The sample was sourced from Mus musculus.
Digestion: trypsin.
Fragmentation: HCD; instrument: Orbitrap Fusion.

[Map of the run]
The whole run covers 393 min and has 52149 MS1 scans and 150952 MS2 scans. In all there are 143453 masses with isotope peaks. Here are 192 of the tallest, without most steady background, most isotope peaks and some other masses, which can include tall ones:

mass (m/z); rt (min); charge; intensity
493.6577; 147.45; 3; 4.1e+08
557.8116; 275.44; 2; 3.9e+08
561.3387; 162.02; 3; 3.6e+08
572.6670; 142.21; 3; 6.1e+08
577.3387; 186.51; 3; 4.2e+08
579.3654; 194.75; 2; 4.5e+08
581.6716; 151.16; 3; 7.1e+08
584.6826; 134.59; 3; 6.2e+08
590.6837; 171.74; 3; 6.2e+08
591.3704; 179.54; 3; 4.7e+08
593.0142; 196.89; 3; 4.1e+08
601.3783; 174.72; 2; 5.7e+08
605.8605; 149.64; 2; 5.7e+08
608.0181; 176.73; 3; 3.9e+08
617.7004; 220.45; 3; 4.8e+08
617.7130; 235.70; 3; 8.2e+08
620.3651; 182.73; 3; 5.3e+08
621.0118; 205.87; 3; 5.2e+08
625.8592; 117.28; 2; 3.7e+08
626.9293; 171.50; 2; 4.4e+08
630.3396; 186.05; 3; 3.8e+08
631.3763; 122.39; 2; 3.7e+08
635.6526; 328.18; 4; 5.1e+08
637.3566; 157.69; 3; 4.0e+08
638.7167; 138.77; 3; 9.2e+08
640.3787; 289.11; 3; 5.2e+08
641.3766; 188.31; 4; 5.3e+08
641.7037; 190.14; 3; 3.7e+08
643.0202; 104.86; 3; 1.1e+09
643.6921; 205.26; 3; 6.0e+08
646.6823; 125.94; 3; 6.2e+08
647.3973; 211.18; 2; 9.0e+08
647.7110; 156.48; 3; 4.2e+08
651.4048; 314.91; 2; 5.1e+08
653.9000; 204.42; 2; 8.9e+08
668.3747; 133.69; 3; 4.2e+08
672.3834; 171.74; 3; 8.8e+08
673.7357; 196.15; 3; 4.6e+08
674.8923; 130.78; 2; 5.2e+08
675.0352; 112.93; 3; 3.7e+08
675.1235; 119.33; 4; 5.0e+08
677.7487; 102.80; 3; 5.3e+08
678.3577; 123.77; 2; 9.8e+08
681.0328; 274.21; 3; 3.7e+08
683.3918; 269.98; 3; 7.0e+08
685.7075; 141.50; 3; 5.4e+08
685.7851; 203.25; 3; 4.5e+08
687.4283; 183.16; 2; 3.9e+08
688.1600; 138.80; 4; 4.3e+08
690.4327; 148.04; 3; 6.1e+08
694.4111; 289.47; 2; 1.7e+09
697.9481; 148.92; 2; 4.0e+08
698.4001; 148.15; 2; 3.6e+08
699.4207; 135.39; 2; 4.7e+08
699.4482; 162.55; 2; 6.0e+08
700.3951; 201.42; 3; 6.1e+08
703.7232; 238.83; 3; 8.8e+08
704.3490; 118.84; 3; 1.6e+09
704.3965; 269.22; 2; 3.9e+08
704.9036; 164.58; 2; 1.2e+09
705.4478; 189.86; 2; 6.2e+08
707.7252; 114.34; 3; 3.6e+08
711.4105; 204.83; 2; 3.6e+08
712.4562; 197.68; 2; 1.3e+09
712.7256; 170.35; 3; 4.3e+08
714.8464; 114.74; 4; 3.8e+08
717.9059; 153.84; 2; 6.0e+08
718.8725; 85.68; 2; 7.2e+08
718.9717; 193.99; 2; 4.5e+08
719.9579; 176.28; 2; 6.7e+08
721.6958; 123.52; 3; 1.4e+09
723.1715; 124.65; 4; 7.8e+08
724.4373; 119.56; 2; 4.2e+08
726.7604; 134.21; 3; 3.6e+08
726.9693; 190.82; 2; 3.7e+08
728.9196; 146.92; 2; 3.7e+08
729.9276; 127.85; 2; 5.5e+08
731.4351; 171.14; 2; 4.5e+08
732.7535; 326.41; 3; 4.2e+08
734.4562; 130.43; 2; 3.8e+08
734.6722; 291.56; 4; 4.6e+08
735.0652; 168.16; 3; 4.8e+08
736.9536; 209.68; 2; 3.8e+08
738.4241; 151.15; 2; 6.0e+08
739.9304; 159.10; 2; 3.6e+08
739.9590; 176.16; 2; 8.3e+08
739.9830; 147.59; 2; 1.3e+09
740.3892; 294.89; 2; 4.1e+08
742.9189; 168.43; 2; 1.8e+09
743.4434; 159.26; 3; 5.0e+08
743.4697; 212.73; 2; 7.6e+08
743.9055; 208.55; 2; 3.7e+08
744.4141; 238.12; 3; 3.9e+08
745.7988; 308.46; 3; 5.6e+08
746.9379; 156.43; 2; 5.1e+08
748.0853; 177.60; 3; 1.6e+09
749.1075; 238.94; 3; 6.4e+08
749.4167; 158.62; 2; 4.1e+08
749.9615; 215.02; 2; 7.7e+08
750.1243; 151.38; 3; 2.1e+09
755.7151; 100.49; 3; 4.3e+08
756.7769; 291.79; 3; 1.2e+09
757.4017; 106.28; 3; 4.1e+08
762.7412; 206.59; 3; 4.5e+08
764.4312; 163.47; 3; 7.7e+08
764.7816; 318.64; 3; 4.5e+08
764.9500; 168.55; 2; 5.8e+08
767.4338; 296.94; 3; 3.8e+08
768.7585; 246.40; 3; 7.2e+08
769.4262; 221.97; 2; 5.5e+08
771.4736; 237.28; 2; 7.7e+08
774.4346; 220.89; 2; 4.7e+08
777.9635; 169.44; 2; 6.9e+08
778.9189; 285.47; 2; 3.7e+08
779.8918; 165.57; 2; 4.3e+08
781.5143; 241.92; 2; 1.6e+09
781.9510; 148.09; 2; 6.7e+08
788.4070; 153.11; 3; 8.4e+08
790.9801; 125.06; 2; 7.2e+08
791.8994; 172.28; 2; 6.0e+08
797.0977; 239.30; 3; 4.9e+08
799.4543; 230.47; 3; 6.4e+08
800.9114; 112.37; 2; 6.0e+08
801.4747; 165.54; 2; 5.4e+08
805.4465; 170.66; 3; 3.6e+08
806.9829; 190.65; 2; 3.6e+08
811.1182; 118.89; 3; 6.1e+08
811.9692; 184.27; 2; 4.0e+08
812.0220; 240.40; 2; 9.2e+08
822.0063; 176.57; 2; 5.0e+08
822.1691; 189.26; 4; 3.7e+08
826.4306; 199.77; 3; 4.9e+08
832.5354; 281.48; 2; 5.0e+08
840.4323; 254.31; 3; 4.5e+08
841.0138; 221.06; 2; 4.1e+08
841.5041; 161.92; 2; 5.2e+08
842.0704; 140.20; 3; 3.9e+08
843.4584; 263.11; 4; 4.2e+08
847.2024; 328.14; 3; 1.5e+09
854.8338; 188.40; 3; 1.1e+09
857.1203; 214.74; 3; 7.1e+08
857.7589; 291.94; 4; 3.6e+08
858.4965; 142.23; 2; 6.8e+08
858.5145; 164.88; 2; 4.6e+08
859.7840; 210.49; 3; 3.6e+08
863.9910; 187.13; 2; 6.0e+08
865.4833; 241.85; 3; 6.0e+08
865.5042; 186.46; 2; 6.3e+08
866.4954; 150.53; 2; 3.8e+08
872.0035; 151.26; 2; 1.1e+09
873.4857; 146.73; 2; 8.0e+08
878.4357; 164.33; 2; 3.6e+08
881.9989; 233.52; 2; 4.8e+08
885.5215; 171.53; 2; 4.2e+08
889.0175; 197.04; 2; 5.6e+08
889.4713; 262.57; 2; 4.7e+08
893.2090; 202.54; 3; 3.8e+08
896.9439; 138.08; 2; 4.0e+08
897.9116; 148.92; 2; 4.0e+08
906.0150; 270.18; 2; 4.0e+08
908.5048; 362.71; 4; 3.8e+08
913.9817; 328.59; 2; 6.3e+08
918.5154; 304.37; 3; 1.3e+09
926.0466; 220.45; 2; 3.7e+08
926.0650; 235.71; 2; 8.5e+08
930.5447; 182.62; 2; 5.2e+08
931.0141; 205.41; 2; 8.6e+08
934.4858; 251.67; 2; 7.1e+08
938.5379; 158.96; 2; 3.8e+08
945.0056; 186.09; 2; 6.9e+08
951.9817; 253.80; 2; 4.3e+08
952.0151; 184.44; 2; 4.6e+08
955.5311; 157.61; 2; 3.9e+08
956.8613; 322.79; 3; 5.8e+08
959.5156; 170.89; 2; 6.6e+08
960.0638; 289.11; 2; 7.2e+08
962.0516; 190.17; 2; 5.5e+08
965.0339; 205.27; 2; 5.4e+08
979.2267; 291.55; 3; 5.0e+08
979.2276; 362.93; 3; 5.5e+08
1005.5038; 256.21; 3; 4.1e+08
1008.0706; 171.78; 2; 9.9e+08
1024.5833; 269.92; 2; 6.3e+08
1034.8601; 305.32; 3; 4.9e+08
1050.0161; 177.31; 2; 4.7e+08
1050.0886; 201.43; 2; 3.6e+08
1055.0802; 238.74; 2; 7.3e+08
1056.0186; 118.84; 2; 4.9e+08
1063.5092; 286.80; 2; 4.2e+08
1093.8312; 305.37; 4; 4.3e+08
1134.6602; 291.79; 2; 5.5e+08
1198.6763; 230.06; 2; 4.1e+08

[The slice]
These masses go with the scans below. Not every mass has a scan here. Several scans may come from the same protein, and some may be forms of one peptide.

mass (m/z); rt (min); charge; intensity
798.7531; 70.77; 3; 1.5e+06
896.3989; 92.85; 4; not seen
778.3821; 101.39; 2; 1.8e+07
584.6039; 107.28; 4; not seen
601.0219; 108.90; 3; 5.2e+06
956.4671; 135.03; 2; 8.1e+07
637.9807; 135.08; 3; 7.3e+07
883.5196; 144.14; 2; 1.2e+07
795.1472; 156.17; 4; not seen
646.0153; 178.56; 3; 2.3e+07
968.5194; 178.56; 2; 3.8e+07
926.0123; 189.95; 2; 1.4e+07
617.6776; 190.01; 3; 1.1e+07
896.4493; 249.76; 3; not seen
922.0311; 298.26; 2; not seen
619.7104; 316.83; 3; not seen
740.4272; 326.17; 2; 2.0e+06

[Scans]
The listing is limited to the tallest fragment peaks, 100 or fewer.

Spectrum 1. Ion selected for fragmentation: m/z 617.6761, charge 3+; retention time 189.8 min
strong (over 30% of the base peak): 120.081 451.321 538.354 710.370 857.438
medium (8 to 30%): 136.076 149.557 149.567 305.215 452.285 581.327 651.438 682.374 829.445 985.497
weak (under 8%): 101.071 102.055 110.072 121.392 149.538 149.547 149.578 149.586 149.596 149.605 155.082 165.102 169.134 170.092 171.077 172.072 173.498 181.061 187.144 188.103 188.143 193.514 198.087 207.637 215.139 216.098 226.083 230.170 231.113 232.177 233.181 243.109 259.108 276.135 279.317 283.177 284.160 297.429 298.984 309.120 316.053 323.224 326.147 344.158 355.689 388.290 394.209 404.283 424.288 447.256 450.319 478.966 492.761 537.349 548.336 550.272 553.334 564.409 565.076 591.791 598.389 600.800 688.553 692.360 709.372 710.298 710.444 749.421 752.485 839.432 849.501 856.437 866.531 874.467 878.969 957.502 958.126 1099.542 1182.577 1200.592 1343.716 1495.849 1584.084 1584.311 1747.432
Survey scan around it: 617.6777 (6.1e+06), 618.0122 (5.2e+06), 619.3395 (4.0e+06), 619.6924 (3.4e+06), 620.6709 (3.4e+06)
Match: (tmtpro)-FEEFQNTLSK(tmtpro) - 99%
From: Alpha-taxilin (Txlna, Q6PAM1)
Matched peaks:
mz,ion
101.071,Q immonium
102.055,E immonium
120.081,F immonium
187.144,internal-TL-CO
188.103,internal-NT-CO
198.087,internal-NT-H2O
215.139,internal-TL
216.098,internal-NT
243.109,internal-QN
276.135,internal-FQ
305.215,intact tag
326.147,internal-QNT-H2O
344.158,internal-QNT
424.288,a1+
451.321,y1+
452.285,b1+
538.354,y2+
553.334,a2+
581.327,b2+
651.438,y3+
682.374,a3+
692.360,b3-H2O+
710.370,b3+
752.485,y4+
829.445,a4+
839.432,b4-H2O+
849.501,y5-NH3+
857.438,b4+
866.531,y5+
957.502,a5+
985.497,b5+
1099.542,b6+
1182.577,b7-H2O+
1200.592,b7+

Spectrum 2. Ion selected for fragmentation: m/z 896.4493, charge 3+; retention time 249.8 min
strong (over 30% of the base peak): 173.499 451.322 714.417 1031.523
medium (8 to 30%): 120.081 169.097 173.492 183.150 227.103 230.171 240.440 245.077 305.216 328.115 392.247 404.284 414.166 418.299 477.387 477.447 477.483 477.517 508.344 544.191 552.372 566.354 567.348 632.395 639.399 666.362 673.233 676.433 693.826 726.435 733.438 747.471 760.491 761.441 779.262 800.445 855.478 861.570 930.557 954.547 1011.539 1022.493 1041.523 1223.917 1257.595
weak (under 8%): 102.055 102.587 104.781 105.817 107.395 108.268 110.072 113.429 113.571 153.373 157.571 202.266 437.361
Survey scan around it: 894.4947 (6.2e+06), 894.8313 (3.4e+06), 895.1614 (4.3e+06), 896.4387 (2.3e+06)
Match: (tmtpro)-VYFPDDTDEAFEVESSTK(tmtpro) - 99%
From: Unconventional myosin-VIIa (Myo7a, P97479)
Matched peaks:
mz,ion
102.055,E immonium
120.081,F immonium
305.216,intact tag
328.115,internal-PDD
404.284,b1+
451.322,y1+
544.191,internal-PDDTD
552.372,y2+
567.348,b2+
639.399,y3+
673.233,internal-PDDTDE
714.417,b3+
726.435,y4+
855.478,y5+
954.547,y6+
1041.523,b6+
1257.595,b8+

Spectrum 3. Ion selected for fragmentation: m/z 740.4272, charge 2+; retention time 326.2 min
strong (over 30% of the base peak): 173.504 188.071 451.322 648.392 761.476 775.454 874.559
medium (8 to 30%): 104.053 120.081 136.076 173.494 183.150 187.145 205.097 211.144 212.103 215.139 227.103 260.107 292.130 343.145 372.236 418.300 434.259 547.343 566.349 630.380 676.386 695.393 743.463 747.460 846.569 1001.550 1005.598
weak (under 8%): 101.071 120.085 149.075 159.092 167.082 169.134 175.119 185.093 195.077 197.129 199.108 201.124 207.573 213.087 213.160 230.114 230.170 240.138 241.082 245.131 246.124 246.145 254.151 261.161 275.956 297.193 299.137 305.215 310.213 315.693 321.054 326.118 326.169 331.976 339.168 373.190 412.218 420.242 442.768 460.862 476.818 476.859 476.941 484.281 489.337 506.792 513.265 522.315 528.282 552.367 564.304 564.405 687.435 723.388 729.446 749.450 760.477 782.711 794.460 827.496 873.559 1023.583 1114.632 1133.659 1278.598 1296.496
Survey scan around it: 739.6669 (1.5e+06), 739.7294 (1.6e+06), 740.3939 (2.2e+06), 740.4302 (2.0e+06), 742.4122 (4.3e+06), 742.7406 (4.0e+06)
Match: (tmtpro)-EITLLMQTLN - 99%
From: Alpha-taxilin (Txlna, Q6PAM1)
Matched peaks:
mz,ion
101.071,Q immonium
104.053,M immonium
246.145,y2+
305.215,intact tag
373.190,internal-LMQ
434.259,b1+
547.343,b2+
630.380,b3-H2O+
648.392,b3+
743.463,b4-H2O+
761.476,b4+
846.569,a5+
874.559,b5+
1005.598,b6+
1133.659,b7+

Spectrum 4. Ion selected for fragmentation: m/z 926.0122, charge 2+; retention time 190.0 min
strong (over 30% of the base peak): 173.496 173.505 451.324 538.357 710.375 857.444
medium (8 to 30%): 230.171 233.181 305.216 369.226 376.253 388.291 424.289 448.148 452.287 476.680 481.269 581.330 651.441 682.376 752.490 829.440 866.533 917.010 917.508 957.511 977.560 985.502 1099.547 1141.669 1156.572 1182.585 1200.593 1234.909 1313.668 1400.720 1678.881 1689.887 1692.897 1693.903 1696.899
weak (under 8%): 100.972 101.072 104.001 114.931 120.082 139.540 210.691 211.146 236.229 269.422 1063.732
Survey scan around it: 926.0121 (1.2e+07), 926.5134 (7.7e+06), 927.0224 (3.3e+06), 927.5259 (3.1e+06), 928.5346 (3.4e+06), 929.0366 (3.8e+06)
Same neutral mass as scan 1, at another charge and at about the same time. Shared peaks include scan 1's b5+, b6+, b7+, y1+, y2+, y3+, y4+ and y5+.
Match: (tmtpro)-FEEFQNTLSK(tmtpro) - 99%
From: Alpha-taxilin (Txlna, Q6PAM1)
Matched peaks:
mz,ion
101.072,Q immonium
120.082,F immonium
305.216,intact tag
424.289,a1+
451.324,y1+
452.287,b1+
538.357,y2+
581.330,b2+
651.441,y3+
682.376,a3+
710.375,b3+
752.490,y4+
857.444,b4+
866.533,y5+
917.010,precursor-H2O++
917.508,precursor-NH3++
957.511,a5+
977.560,y6-NH3+
985.502,b5+
1099.547,b6+
1141.669,y7+
1182.585,b7-H2O+
1200.593,b7+
1400.720,b9+

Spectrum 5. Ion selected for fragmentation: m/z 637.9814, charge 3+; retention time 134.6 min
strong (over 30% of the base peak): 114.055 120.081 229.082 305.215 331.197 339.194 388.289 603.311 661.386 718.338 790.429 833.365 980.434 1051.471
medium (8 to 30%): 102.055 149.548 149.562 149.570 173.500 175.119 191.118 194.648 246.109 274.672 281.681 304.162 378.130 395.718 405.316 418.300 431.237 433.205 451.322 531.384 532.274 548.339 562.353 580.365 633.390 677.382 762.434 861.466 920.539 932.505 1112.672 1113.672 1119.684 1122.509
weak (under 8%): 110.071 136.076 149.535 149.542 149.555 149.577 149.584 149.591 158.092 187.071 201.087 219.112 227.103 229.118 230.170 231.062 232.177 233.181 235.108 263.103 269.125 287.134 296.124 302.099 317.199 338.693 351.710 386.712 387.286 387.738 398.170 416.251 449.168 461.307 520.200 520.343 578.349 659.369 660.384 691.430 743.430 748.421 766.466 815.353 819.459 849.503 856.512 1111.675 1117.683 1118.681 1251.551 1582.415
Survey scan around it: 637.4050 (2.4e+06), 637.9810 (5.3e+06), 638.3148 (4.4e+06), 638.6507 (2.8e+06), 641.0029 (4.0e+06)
Match: (ac)-ADK(tmtpro)EAAFDDAVEER - 99%
From: Histone-binding protein RBBP4 (Rbbp4, Q60972)
Matched peaks:
mz,ion
102.055,E immonium
114.055,b1+
120.081,F immonium
158.092,y1-NH3+
175.119,y1+
187.071,internal-DA
191.118,internal-AF-CO
201.087,a2+
219.112,internal-AF
229.082,b2+
229.118,internal-VE
231.062,internal-DD
235.108,internal-FD-CO
263.103,internal-FD
287.134,y2-NH3+
302.099,internal-DDA
304.162,y2+
305.215,intact tag
331.197,b3++
378.130,internal-FDD
386.712,b4-H2O++
395.718,b4++
431.237,b5++
433.205,y3+
449.168,internal-AFDD
520.343,internal-DK(tmtpro)-CO
532.274,y4+
548.339,internal-DK(tmtpro)
562.353,internal-K(tmtpro)E
603.311,y5+
633.390,a3+
659.369,internal-DK(tmtpro)E-H2O
661.386,b3+
677.382,internal-DK(tmtpro)E
718.338,y6+
748.421,internal-DK(tmtpro)EA
762.434,a4+
790.429,b4+
815.353,y7-H2O+
833.365,y7+
861.466,b5+
932.505,b6+
980.434,y8+
1051.471,y9+
1122.509,y10+
1251.551,y11+

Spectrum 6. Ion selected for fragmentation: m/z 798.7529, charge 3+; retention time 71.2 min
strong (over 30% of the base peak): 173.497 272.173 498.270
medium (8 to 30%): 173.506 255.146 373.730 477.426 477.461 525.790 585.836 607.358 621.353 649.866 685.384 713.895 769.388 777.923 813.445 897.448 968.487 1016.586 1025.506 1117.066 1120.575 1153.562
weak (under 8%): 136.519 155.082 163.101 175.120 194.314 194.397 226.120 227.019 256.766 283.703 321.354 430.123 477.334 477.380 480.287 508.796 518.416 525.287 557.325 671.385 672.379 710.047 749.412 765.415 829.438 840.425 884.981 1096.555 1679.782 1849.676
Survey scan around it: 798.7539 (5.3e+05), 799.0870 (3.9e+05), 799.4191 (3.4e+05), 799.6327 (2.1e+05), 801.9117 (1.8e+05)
Match: (tmtpro)-LRGDAAAGPGAGAGAGAAAEPEPR - 99%
From: Nucleoredoxin (Nxn, P97346)
Matched peaks:
mz,ion
155.082,internal-GP
175.120,y1+
226.120,internal-AGP
255.146,y2-NH3+
272.173,y2+
373.730,b4++
480.287,b7++
498.270,y4+
508.796,b8++
557.325,b9++
585.836,b10++
621.353,b11++
649.866,b12++
685.384,b13++
713.895,b14++
749.412,b15++
769.388,y7+
777.923,b16++
813.445,b17++
840.425,y8+
897.448,y9+
968.487,y10+
1016.586,b8+
1025.506,y11+
1096.555,y12+
1153.562,y13+

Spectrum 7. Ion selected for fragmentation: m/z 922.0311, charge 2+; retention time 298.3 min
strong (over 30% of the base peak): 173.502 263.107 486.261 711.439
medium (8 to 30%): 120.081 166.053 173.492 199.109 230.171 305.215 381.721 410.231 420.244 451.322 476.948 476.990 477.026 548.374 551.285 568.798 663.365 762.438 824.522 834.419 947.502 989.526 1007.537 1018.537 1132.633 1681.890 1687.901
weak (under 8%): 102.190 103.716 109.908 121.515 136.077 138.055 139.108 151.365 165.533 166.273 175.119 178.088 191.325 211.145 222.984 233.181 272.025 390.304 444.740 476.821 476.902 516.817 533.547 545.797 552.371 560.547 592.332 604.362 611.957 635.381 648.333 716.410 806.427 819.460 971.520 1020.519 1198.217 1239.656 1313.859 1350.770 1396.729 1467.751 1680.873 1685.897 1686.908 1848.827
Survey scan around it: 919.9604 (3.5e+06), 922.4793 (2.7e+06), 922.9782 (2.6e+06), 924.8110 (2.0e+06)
Match: (tmtpro)-DMPWLALPYK(tmtpro) as its M+1 isotope - 99%
From: Nucleoredoxin (Nxn, P97346)
Matched peaks:
mz,ion
136.077,Y immonium
305.215,intact tag
420.244,b1+
451.322,y1+
551.285,b2+
648.333,b3+
711.439,y3+
806.427,a4+
824.522,y4+
834.419,b4+
947.502,b5+
1018.537,b6+

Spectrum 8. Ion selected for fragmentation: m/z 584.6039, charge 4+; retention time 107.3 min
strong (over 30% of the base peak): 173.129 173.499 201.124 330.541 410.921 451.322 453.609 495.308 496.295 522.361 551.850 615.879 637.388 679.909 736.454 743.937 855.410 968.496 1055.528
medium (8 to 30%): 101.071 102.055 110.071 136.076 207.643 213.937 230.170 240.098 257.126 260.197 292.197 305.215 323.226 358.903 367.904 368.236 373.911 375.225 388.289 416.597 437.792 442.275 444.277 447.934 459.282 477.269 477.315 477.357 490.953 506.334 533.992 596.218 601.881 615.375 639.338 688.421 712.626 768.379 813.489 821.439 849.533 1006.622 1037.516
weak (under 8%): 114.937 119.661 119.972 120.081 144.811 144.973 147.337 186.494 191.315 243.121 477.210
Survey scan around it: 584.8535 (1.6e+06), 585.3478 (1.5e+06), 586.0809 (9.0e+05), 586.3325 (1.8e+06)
Match: (tmtpro)-HK(tmtpro)DLQQQLVDAK(tmtpro) - 99%
From: Alpha-taxilin (Txlna, Q6PAM1)
Matched peaks:
mz,ion
101.071,Q immonium
110.071,H immonium
257.126,internal-QQ
292.197,b2+++
305.215,intact tag
330.541,b3+++
368.236,b4+++
410.921,b5+++
437.792,b2++
442.275,b1+
451.322,y1+
453.609,b6+++
495.308,b3++
496.295,b7+++
522.361,y2+
533.992,b8+++
551.850,b4++
615.879,b5++
637.388,y3+
679.909,b6++
736.454,y4+
743.937,b7++
849.533,y5+

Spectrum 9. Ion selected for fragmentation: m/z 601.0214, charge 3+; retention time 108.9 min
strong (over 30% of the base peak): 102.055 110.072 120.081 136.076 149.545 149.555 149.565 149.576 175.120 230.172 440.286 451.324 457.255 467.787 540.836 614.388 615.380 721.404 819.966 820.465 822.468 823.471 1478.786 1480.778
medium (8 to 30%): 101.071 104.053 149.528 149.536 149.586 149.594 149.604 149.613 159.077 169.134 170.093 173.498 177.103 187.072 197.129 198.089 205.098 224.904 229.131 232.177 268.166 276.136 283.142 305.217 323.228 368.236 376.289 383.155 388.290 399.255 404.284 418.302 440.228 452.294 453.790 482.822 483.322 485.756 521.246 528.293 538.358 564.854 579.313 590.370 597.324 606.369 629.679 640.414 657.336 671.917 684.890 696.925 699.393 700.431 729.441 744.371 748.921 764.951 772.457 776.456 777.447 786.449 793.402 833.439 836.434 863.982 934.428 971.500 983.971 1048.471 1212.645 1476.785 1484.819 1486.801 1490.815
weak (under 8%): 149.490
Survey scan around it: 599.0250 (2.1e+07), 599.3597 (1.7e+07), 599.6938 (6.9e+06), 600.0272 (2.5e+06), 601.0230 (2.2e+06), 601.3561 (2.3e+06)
Match: (tmtpro)-VK(tmtpro)EDVVNYAR - 90%
From: Unconventional myosin-VIIa (Myo7a, P97479)
Matched peaks:
mz,ion
102.055,E immonium
136.076,Y immonium
175.120,y1+
229.131,y2-NH3+
305.217,intact tag
376.289,a1+
404.284,b1+
483.322,b3++
540.836,b4++
590.370,b5++
696.925,b7++
699.393,y9++
721.404,y6+
836.434,y7+
Apparently also in the isolation window: (tmtpro)-K(tmtpro)VEYTLGEESEAPGQR [z=4] - y4+ 457.255, y5+ 528.293, y6+ 657.336, y7+ 744.371

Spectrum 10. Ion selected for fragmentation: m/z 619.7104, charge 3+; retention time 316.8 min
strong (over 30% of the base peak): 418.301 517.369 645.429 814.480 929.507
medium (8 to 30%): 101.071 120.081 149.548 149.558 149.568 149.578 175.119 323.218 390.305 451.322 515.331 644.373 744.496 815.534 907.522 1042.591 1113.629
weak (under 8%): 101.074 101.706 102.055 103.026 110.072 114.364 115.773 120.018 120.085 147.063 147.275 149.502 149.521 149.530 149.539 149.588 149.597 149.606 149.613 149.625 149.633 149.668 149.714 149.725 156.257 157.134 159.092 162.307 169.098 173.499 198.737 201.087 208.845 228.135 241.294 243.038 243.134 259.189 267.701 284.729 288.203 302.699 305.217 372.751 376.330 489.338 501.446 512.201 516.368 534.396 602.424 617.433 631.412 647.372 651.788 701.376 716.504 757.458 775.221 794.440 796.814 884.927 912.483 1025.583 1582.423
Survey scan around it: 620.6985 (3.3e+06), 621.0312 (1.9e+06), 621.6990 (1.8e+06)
Match: (tmtpro)-IVQVALN(deam)GLENILR - 99%
From: Importin subunit alpha-7 (Kpna6, O35345) (or a close relative)
Matched peaks:
mz,ion
101.071,Q immonium
102.055,E immonium
175.119,y1+
228.135,internal-VQ
243.134,internal-LE
288.203,y2+
305.217,intact tag
390.305,a1+
418.301,b1+
515.331,y4+
517.369,b2+
617.433,a3+
644.373,y5+
645.429,b3+
716.504,a4+
744.496,b4+
757.458,y6+
814.480,y7+
815.534,b5+
912.483,y8-NH3+
929.507,y8+
1042.591,y9+
1113.629,y10+

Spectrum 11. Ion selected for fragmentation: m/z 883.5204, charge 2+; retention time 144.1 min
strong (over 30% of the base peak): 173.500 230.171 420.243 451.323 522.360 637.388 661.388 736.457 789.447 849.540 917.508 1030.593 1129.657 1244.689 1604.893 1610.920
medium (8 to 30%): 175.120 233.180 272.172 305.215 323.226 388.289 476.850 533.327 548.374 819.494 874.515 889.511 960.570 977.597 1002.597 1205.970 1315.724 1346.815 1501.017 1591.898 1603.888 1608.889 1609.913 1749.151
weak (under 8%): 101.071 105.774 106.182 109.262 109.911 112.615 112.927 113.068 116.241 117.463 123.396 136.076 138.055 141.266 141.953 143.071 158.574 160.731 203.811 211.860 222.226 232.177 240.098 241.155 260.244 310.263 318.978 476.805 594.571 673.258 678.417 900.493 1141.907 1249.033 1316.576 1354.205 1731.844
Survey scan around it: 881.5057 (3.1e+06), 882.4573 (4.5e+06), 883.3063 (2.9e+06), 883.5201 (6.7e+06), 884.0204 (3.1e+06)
Compared with scan 8, this peptide measures about 569.36 Da lighter. Shared peaks include that scan's y1+, y2+, y3+, y4+ and y5+.
Match: (tmtpro)-DLQQQLVDAK(tmtpro) - 99%
From: Alpha-taxilin (Txlna, Q6PAM1)
Matched peaks:
mz,ion
101.071,Q immonium
305.215,intact tag
420.243,b1+
451.323,y1+
522.360,y2+
533.327,b2+
637.388,y3+
661.388,b3+
736.457,y4+
789.447,b4+
849.540,y5+
874.515,precursor-H2O++
889.511,a5+
917.508,b5+
960.570,y6-NH3+
977.597,y6+
1002.597,a6+
1030.593,b6+
1129.657,b7+
1244.689,b8+
1315.724,b9+
1346.815,y9+

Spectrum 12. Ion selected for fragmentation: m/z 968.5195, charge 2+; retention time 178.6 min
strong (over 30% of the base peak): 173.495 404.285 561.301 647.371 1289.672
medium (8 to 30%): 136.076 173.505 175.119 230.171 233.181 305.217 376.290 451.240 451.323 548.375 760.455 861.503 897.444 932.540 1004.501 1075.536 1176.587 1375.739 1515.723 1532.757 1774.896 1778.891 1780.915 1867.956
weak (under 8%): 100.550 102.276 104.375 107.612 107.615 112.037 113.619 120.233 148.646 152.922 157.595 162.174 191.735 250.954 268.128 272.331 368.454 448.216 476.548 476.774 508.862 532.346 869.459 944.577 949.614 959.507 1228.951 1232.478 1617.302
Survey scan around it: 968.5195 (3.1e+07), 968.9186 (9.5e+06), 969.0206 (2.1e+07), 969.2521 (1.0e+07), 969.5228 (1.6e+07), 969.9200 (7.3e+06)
Match: (tmtpro)-VQDLTAGGITDIGSER - 99%
From: Alpha-taxilin (Txlna, Q6PAM1)
Matched peaks:
mz,ion
175.119,y1+
305.217,intact tag
376.290,a1+
404.285,b1+
448.216,y4+
532.346,b2+
561.301,y5+
647.371,b3+
760.455,b4+
861.503,b5+
932.540,b6+
959.507,precursor-H2O++
1004.501,y10+
1075.536,y11+
1176.587,y12+
1289.672,y13+
1375.739,b11+
1515.723,y15-NH3+
1532.757,y15+

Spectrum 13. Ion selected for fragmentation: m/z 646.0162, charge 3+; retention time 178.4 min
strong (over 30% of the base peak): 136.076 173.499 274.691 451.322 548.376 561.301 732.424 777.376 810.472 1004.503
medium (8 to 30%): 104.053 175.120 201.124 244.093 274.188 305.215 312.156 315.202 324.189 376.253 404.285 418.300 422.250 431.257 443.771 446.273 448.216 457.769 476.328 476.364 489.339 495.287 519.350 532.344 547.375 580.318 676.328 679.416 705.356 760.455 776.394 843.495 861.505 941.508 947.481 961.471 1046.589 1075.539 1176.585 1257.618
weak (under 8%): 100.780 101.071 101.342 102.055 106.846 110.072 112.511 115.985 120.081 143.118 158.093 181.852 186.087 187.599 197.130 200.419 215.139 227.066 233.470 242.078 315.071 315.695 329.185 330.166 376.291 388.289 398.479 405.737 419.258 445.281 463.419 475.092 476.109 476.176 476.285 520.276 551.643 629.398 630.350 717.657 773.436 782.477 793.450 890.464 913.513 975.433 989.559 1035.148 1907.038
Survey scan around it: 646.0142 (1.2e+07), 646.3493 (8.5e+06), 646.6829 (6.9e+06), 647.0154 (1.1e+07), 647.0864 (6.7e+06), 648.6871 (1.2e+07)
The same neutral mass as scan 12, in a different charge state and at about the same time. Shared peaks include scan 12's b4+, b5+, y1+, y4+, y5+, y10+, y11+ and y12+.
Match: (tmtpro)-VQDLTAGGITDIGSER - 99%
From: Alpha-taxilin (Txlna, Q6PAM1)
Matched peaks:
mz,ion
101.071,Q immonium
102.055,E immonium
158.093,y1-NH3+
175.120,y1+
186.087,internal-AGG
305.215,intact tag
312.156,internal-DLT-H2O
329.185,internal-GGIT
330.166,internal-DLT
376.291,a1+
404.285,b1+
448.216,y4+
532.344,b2+
561.301,y5+
630.350,b3-NH3+
676.328,y6+
760.455,b4+
777.376,y7+
843.495,b5-H2O+
861.505,b5+
890.464,y8+
947.481,y9+
989.559,b7+
1004.503,y10+
1046.589,b8+
1075.539,y11+
1176.585,y12+

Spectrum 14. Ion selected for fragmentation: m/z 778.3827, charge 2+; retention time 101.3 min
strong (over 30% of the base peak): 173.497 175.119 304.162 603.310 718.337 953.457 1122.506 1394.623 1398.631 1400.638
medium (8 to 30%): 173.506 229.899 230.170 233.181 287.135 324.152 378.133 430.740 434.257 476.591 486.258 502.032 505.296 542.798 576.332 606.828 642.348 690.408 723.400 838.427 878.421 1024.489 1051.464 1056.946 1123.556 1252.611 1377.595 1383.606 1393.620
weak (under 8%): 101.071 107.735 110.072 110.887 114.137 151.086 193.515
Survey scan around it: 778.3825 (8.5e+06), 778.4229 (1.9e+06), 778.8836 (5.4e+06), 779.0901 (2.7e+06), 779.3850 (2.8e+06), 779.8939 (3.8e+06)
Relative to scan 5, this peptide measures about 356.17 Da lighter. Shared peaks include scan 5's y1+, y2+, y5+, y6+, y9+ and y10+. Shifted by that mass: that scan's b4+ to 434.257 (b1+ here), b5+ to 505.296 (b2+ here), b6+ to 576.332 (b3+ here).
Match: (tmtpro)-EAAFDDAVEER - 99%
From: Histone-binding protein RBBP4 (Rbbp4, Q60972)
Matched peaks:
mz,ion
175.119,y1+
287.135,y2-NH3+
304.162,y2+
378.133,internal-FDD
434.257,b1+
505.296,b2+
576.332,b3+
603.310,y5+
718.337,y6+
723.400,b4+
838.427,b5+
953.457,b6+
1024.489,b7+
1051.464,y9+
1122.506,y10+
1123.556,b8+
1252.611,b9+

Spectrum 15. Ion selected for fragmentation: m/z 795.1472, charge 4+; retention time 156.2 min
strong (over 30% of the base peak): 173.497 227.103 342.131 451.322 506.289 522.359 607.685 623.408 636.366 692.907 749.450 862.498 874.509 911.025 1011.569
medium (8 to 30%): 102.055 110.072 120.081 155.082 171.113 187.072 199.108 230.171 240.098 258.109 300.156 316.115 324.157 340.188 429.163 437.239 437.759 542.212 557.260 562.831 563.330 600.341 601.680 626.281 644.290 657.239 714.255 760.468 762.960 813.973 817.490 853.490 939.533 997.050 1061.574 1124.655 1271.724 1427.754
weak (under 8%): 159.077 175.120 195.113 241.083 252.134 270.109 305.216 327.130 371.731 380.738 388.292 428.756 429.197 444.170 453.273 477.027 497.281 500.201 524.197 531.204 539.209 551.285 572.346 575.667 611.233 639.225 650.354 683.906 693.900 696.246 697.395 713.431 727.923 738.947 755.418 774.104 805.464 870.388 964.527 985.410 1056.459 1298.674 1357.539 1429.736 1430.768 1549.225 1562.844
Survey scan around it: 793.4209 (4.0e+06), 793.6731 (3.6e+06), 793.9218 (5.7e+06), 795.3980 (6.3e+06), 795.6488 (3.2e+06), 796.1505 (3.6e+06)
Match: IGEEQSPEDAEDGPPELLFIHGGHTAK(tmtpro) - 99%
From: Histone-binding protein RBBP4 (Rbbp4, Q60972)
Matched peaks:
mz,ion
102.055,E immonium
110.072,H immonium
120.081,F immonium
155.082,internal-GP
159.077,internal-GE-CO
171.113,b2+
187.072,internal-GE
195.113,internal-PP
199.108,internal-PE-CO
227.103,internal-PE
240.098,internal-EQ-H2O
252.134,internal-GPP
258.109,internal-EQ
270.109,internal-DGP
300.156,b3+
305.216,intact tag
316.115,internal-GEE
324.157,internal-PPE
340.188,internal-PEL
342.131,internal-PED
371.731,y4-H2O++
380.738,y4++
428.756,y6-H2O++
429.163,internal-SPED
429.197,b4+
437.239,internal-PPEL
437.759,y6++
451.322,y1+
453.273,internal-PELL
497.281,y7-H2O++
506.289,y7++
522.359,y2+
542.212,internal-PEDAE
557.260,b5+
562.831,y8++
563.330,y8++ isotope
600.341,internal-PELLF
607.685,y14+++
623.408,y3+
626.281,b6-H2O+
636.366,y9++
644.290,b6+
657.239,internal-PEDAED
683.906,y10-H2O++
692.907,y10++
697.395,internal-PPELLF
713.431,internal-PELLFI
749.450,y11++
760.468,y4+
805.464,y12-NH3++
813.973,y12++
817.490,y5+
853.490,y13-H2O++
862.498,y13++
870.388,b8+
874.509,y6+
911.025,y14++
939.533,y15++
985.410,b9+
997.050,y16++
1011.569,y7+
1056.459,b10+
1061.574,y17++
1124.655,y8+
1271.724,y9+
1357.539,b13+

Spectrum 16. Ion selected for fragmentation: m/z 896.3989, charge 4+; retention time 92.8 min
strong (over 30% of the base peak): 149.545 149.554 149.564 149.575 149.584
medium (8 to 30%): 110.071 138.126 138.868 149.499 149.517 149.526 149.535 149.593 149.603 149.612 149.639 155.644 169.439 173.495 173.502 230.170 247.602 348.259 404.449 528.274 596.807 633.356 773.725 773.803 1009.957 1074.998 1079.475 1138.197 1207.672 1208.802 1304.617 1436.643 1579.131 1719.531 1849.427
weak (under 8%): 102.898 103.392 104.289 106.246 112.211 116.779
Match: not identified

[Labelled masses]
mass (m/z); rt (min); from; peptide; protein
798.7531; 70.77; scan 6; (tmtpro)-LRGDAAAGPGAGAGAGAAAEPEPR; Nxn
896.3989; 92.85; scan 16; unassigned; -
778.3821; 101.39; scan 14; (tmtpro)-EAAFDDAVEER; Rbbp4
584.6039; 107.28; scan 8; (tmtpro)-HK(tmtpro)DLQQQLVDAK(tmtpro); Txlna
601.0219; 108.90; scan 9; (tmtpro)-VK(tmtpro)EDVVNYAR; Myo7a
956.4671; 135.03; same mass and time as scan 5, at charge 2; (ac)-ADK(tmtpro)EAAFDDAVEER; Rbbp4
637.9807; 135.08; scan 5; (ac)-ADK(tmtpro)EAAFDDAVEER; Rbbp4
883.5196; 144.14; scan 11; (tmtpro)-DLQQQLVDAK(tmtpro); Txlna
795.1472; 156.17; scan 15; IGEEQSPEDAEDGPPELLFIHGGHTAK(tmtpro); Rbbp4
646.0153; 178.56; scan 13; (tmtpro)-VQDLTAGGITDIGSER; Txlna
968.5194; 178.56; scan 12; (tmtpro)-VQDLTAGGITDIGSER; Txlna
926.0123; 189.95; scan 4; (tmtpro)-FEEFQNTLSK(tmtpro); Txlna
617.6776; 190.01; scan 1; (tmtpro)-FEEFQNTLSK(tmtpro); Txlna
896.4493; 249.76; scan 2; (tmtpro)-VYFPDDTDEAFEVESSTK(tmtpro); Myo7a
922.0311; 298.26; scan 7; (tmtpro)-DMPWLALPYK(tmtpro) as its M+1 isotope; Nxn
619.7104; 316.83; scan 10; (tmtpro)-IVQVALN(deam)GLENILR; Kpna6 (or a close relative)
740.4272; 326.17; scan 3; (tmtpro)-EITLLMQTLN; Txlna

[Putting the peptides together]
- Scans 1, 3, 4, 8, 11, 12 and 13: 5 peptides of Alpha-taxilin (Txlna, Q6PAM1). These scans cover residues 171-180, 329-340, 394-403 and 485-500 of its 554 residues.
- Scans 2 and 9: 2 peptides of Unconventional myosin-VIIa (Myo7a, P97479). These scans cover residues 1454-1463 and 1906-1923 of its 2215 residues.
- Scans 5, 14 and 15: 3 peptides of Histone-binding protein RBBP4 (Rbbp4, Q60972). These scans cover residues 2-15 and 350-376 of its 425 residues.
- Scans 6 and 7: 2 peptides of Nucleoredoxin (Nxn, P97346). These scans cover residues 60-83 and 106-115 of its 435 residues.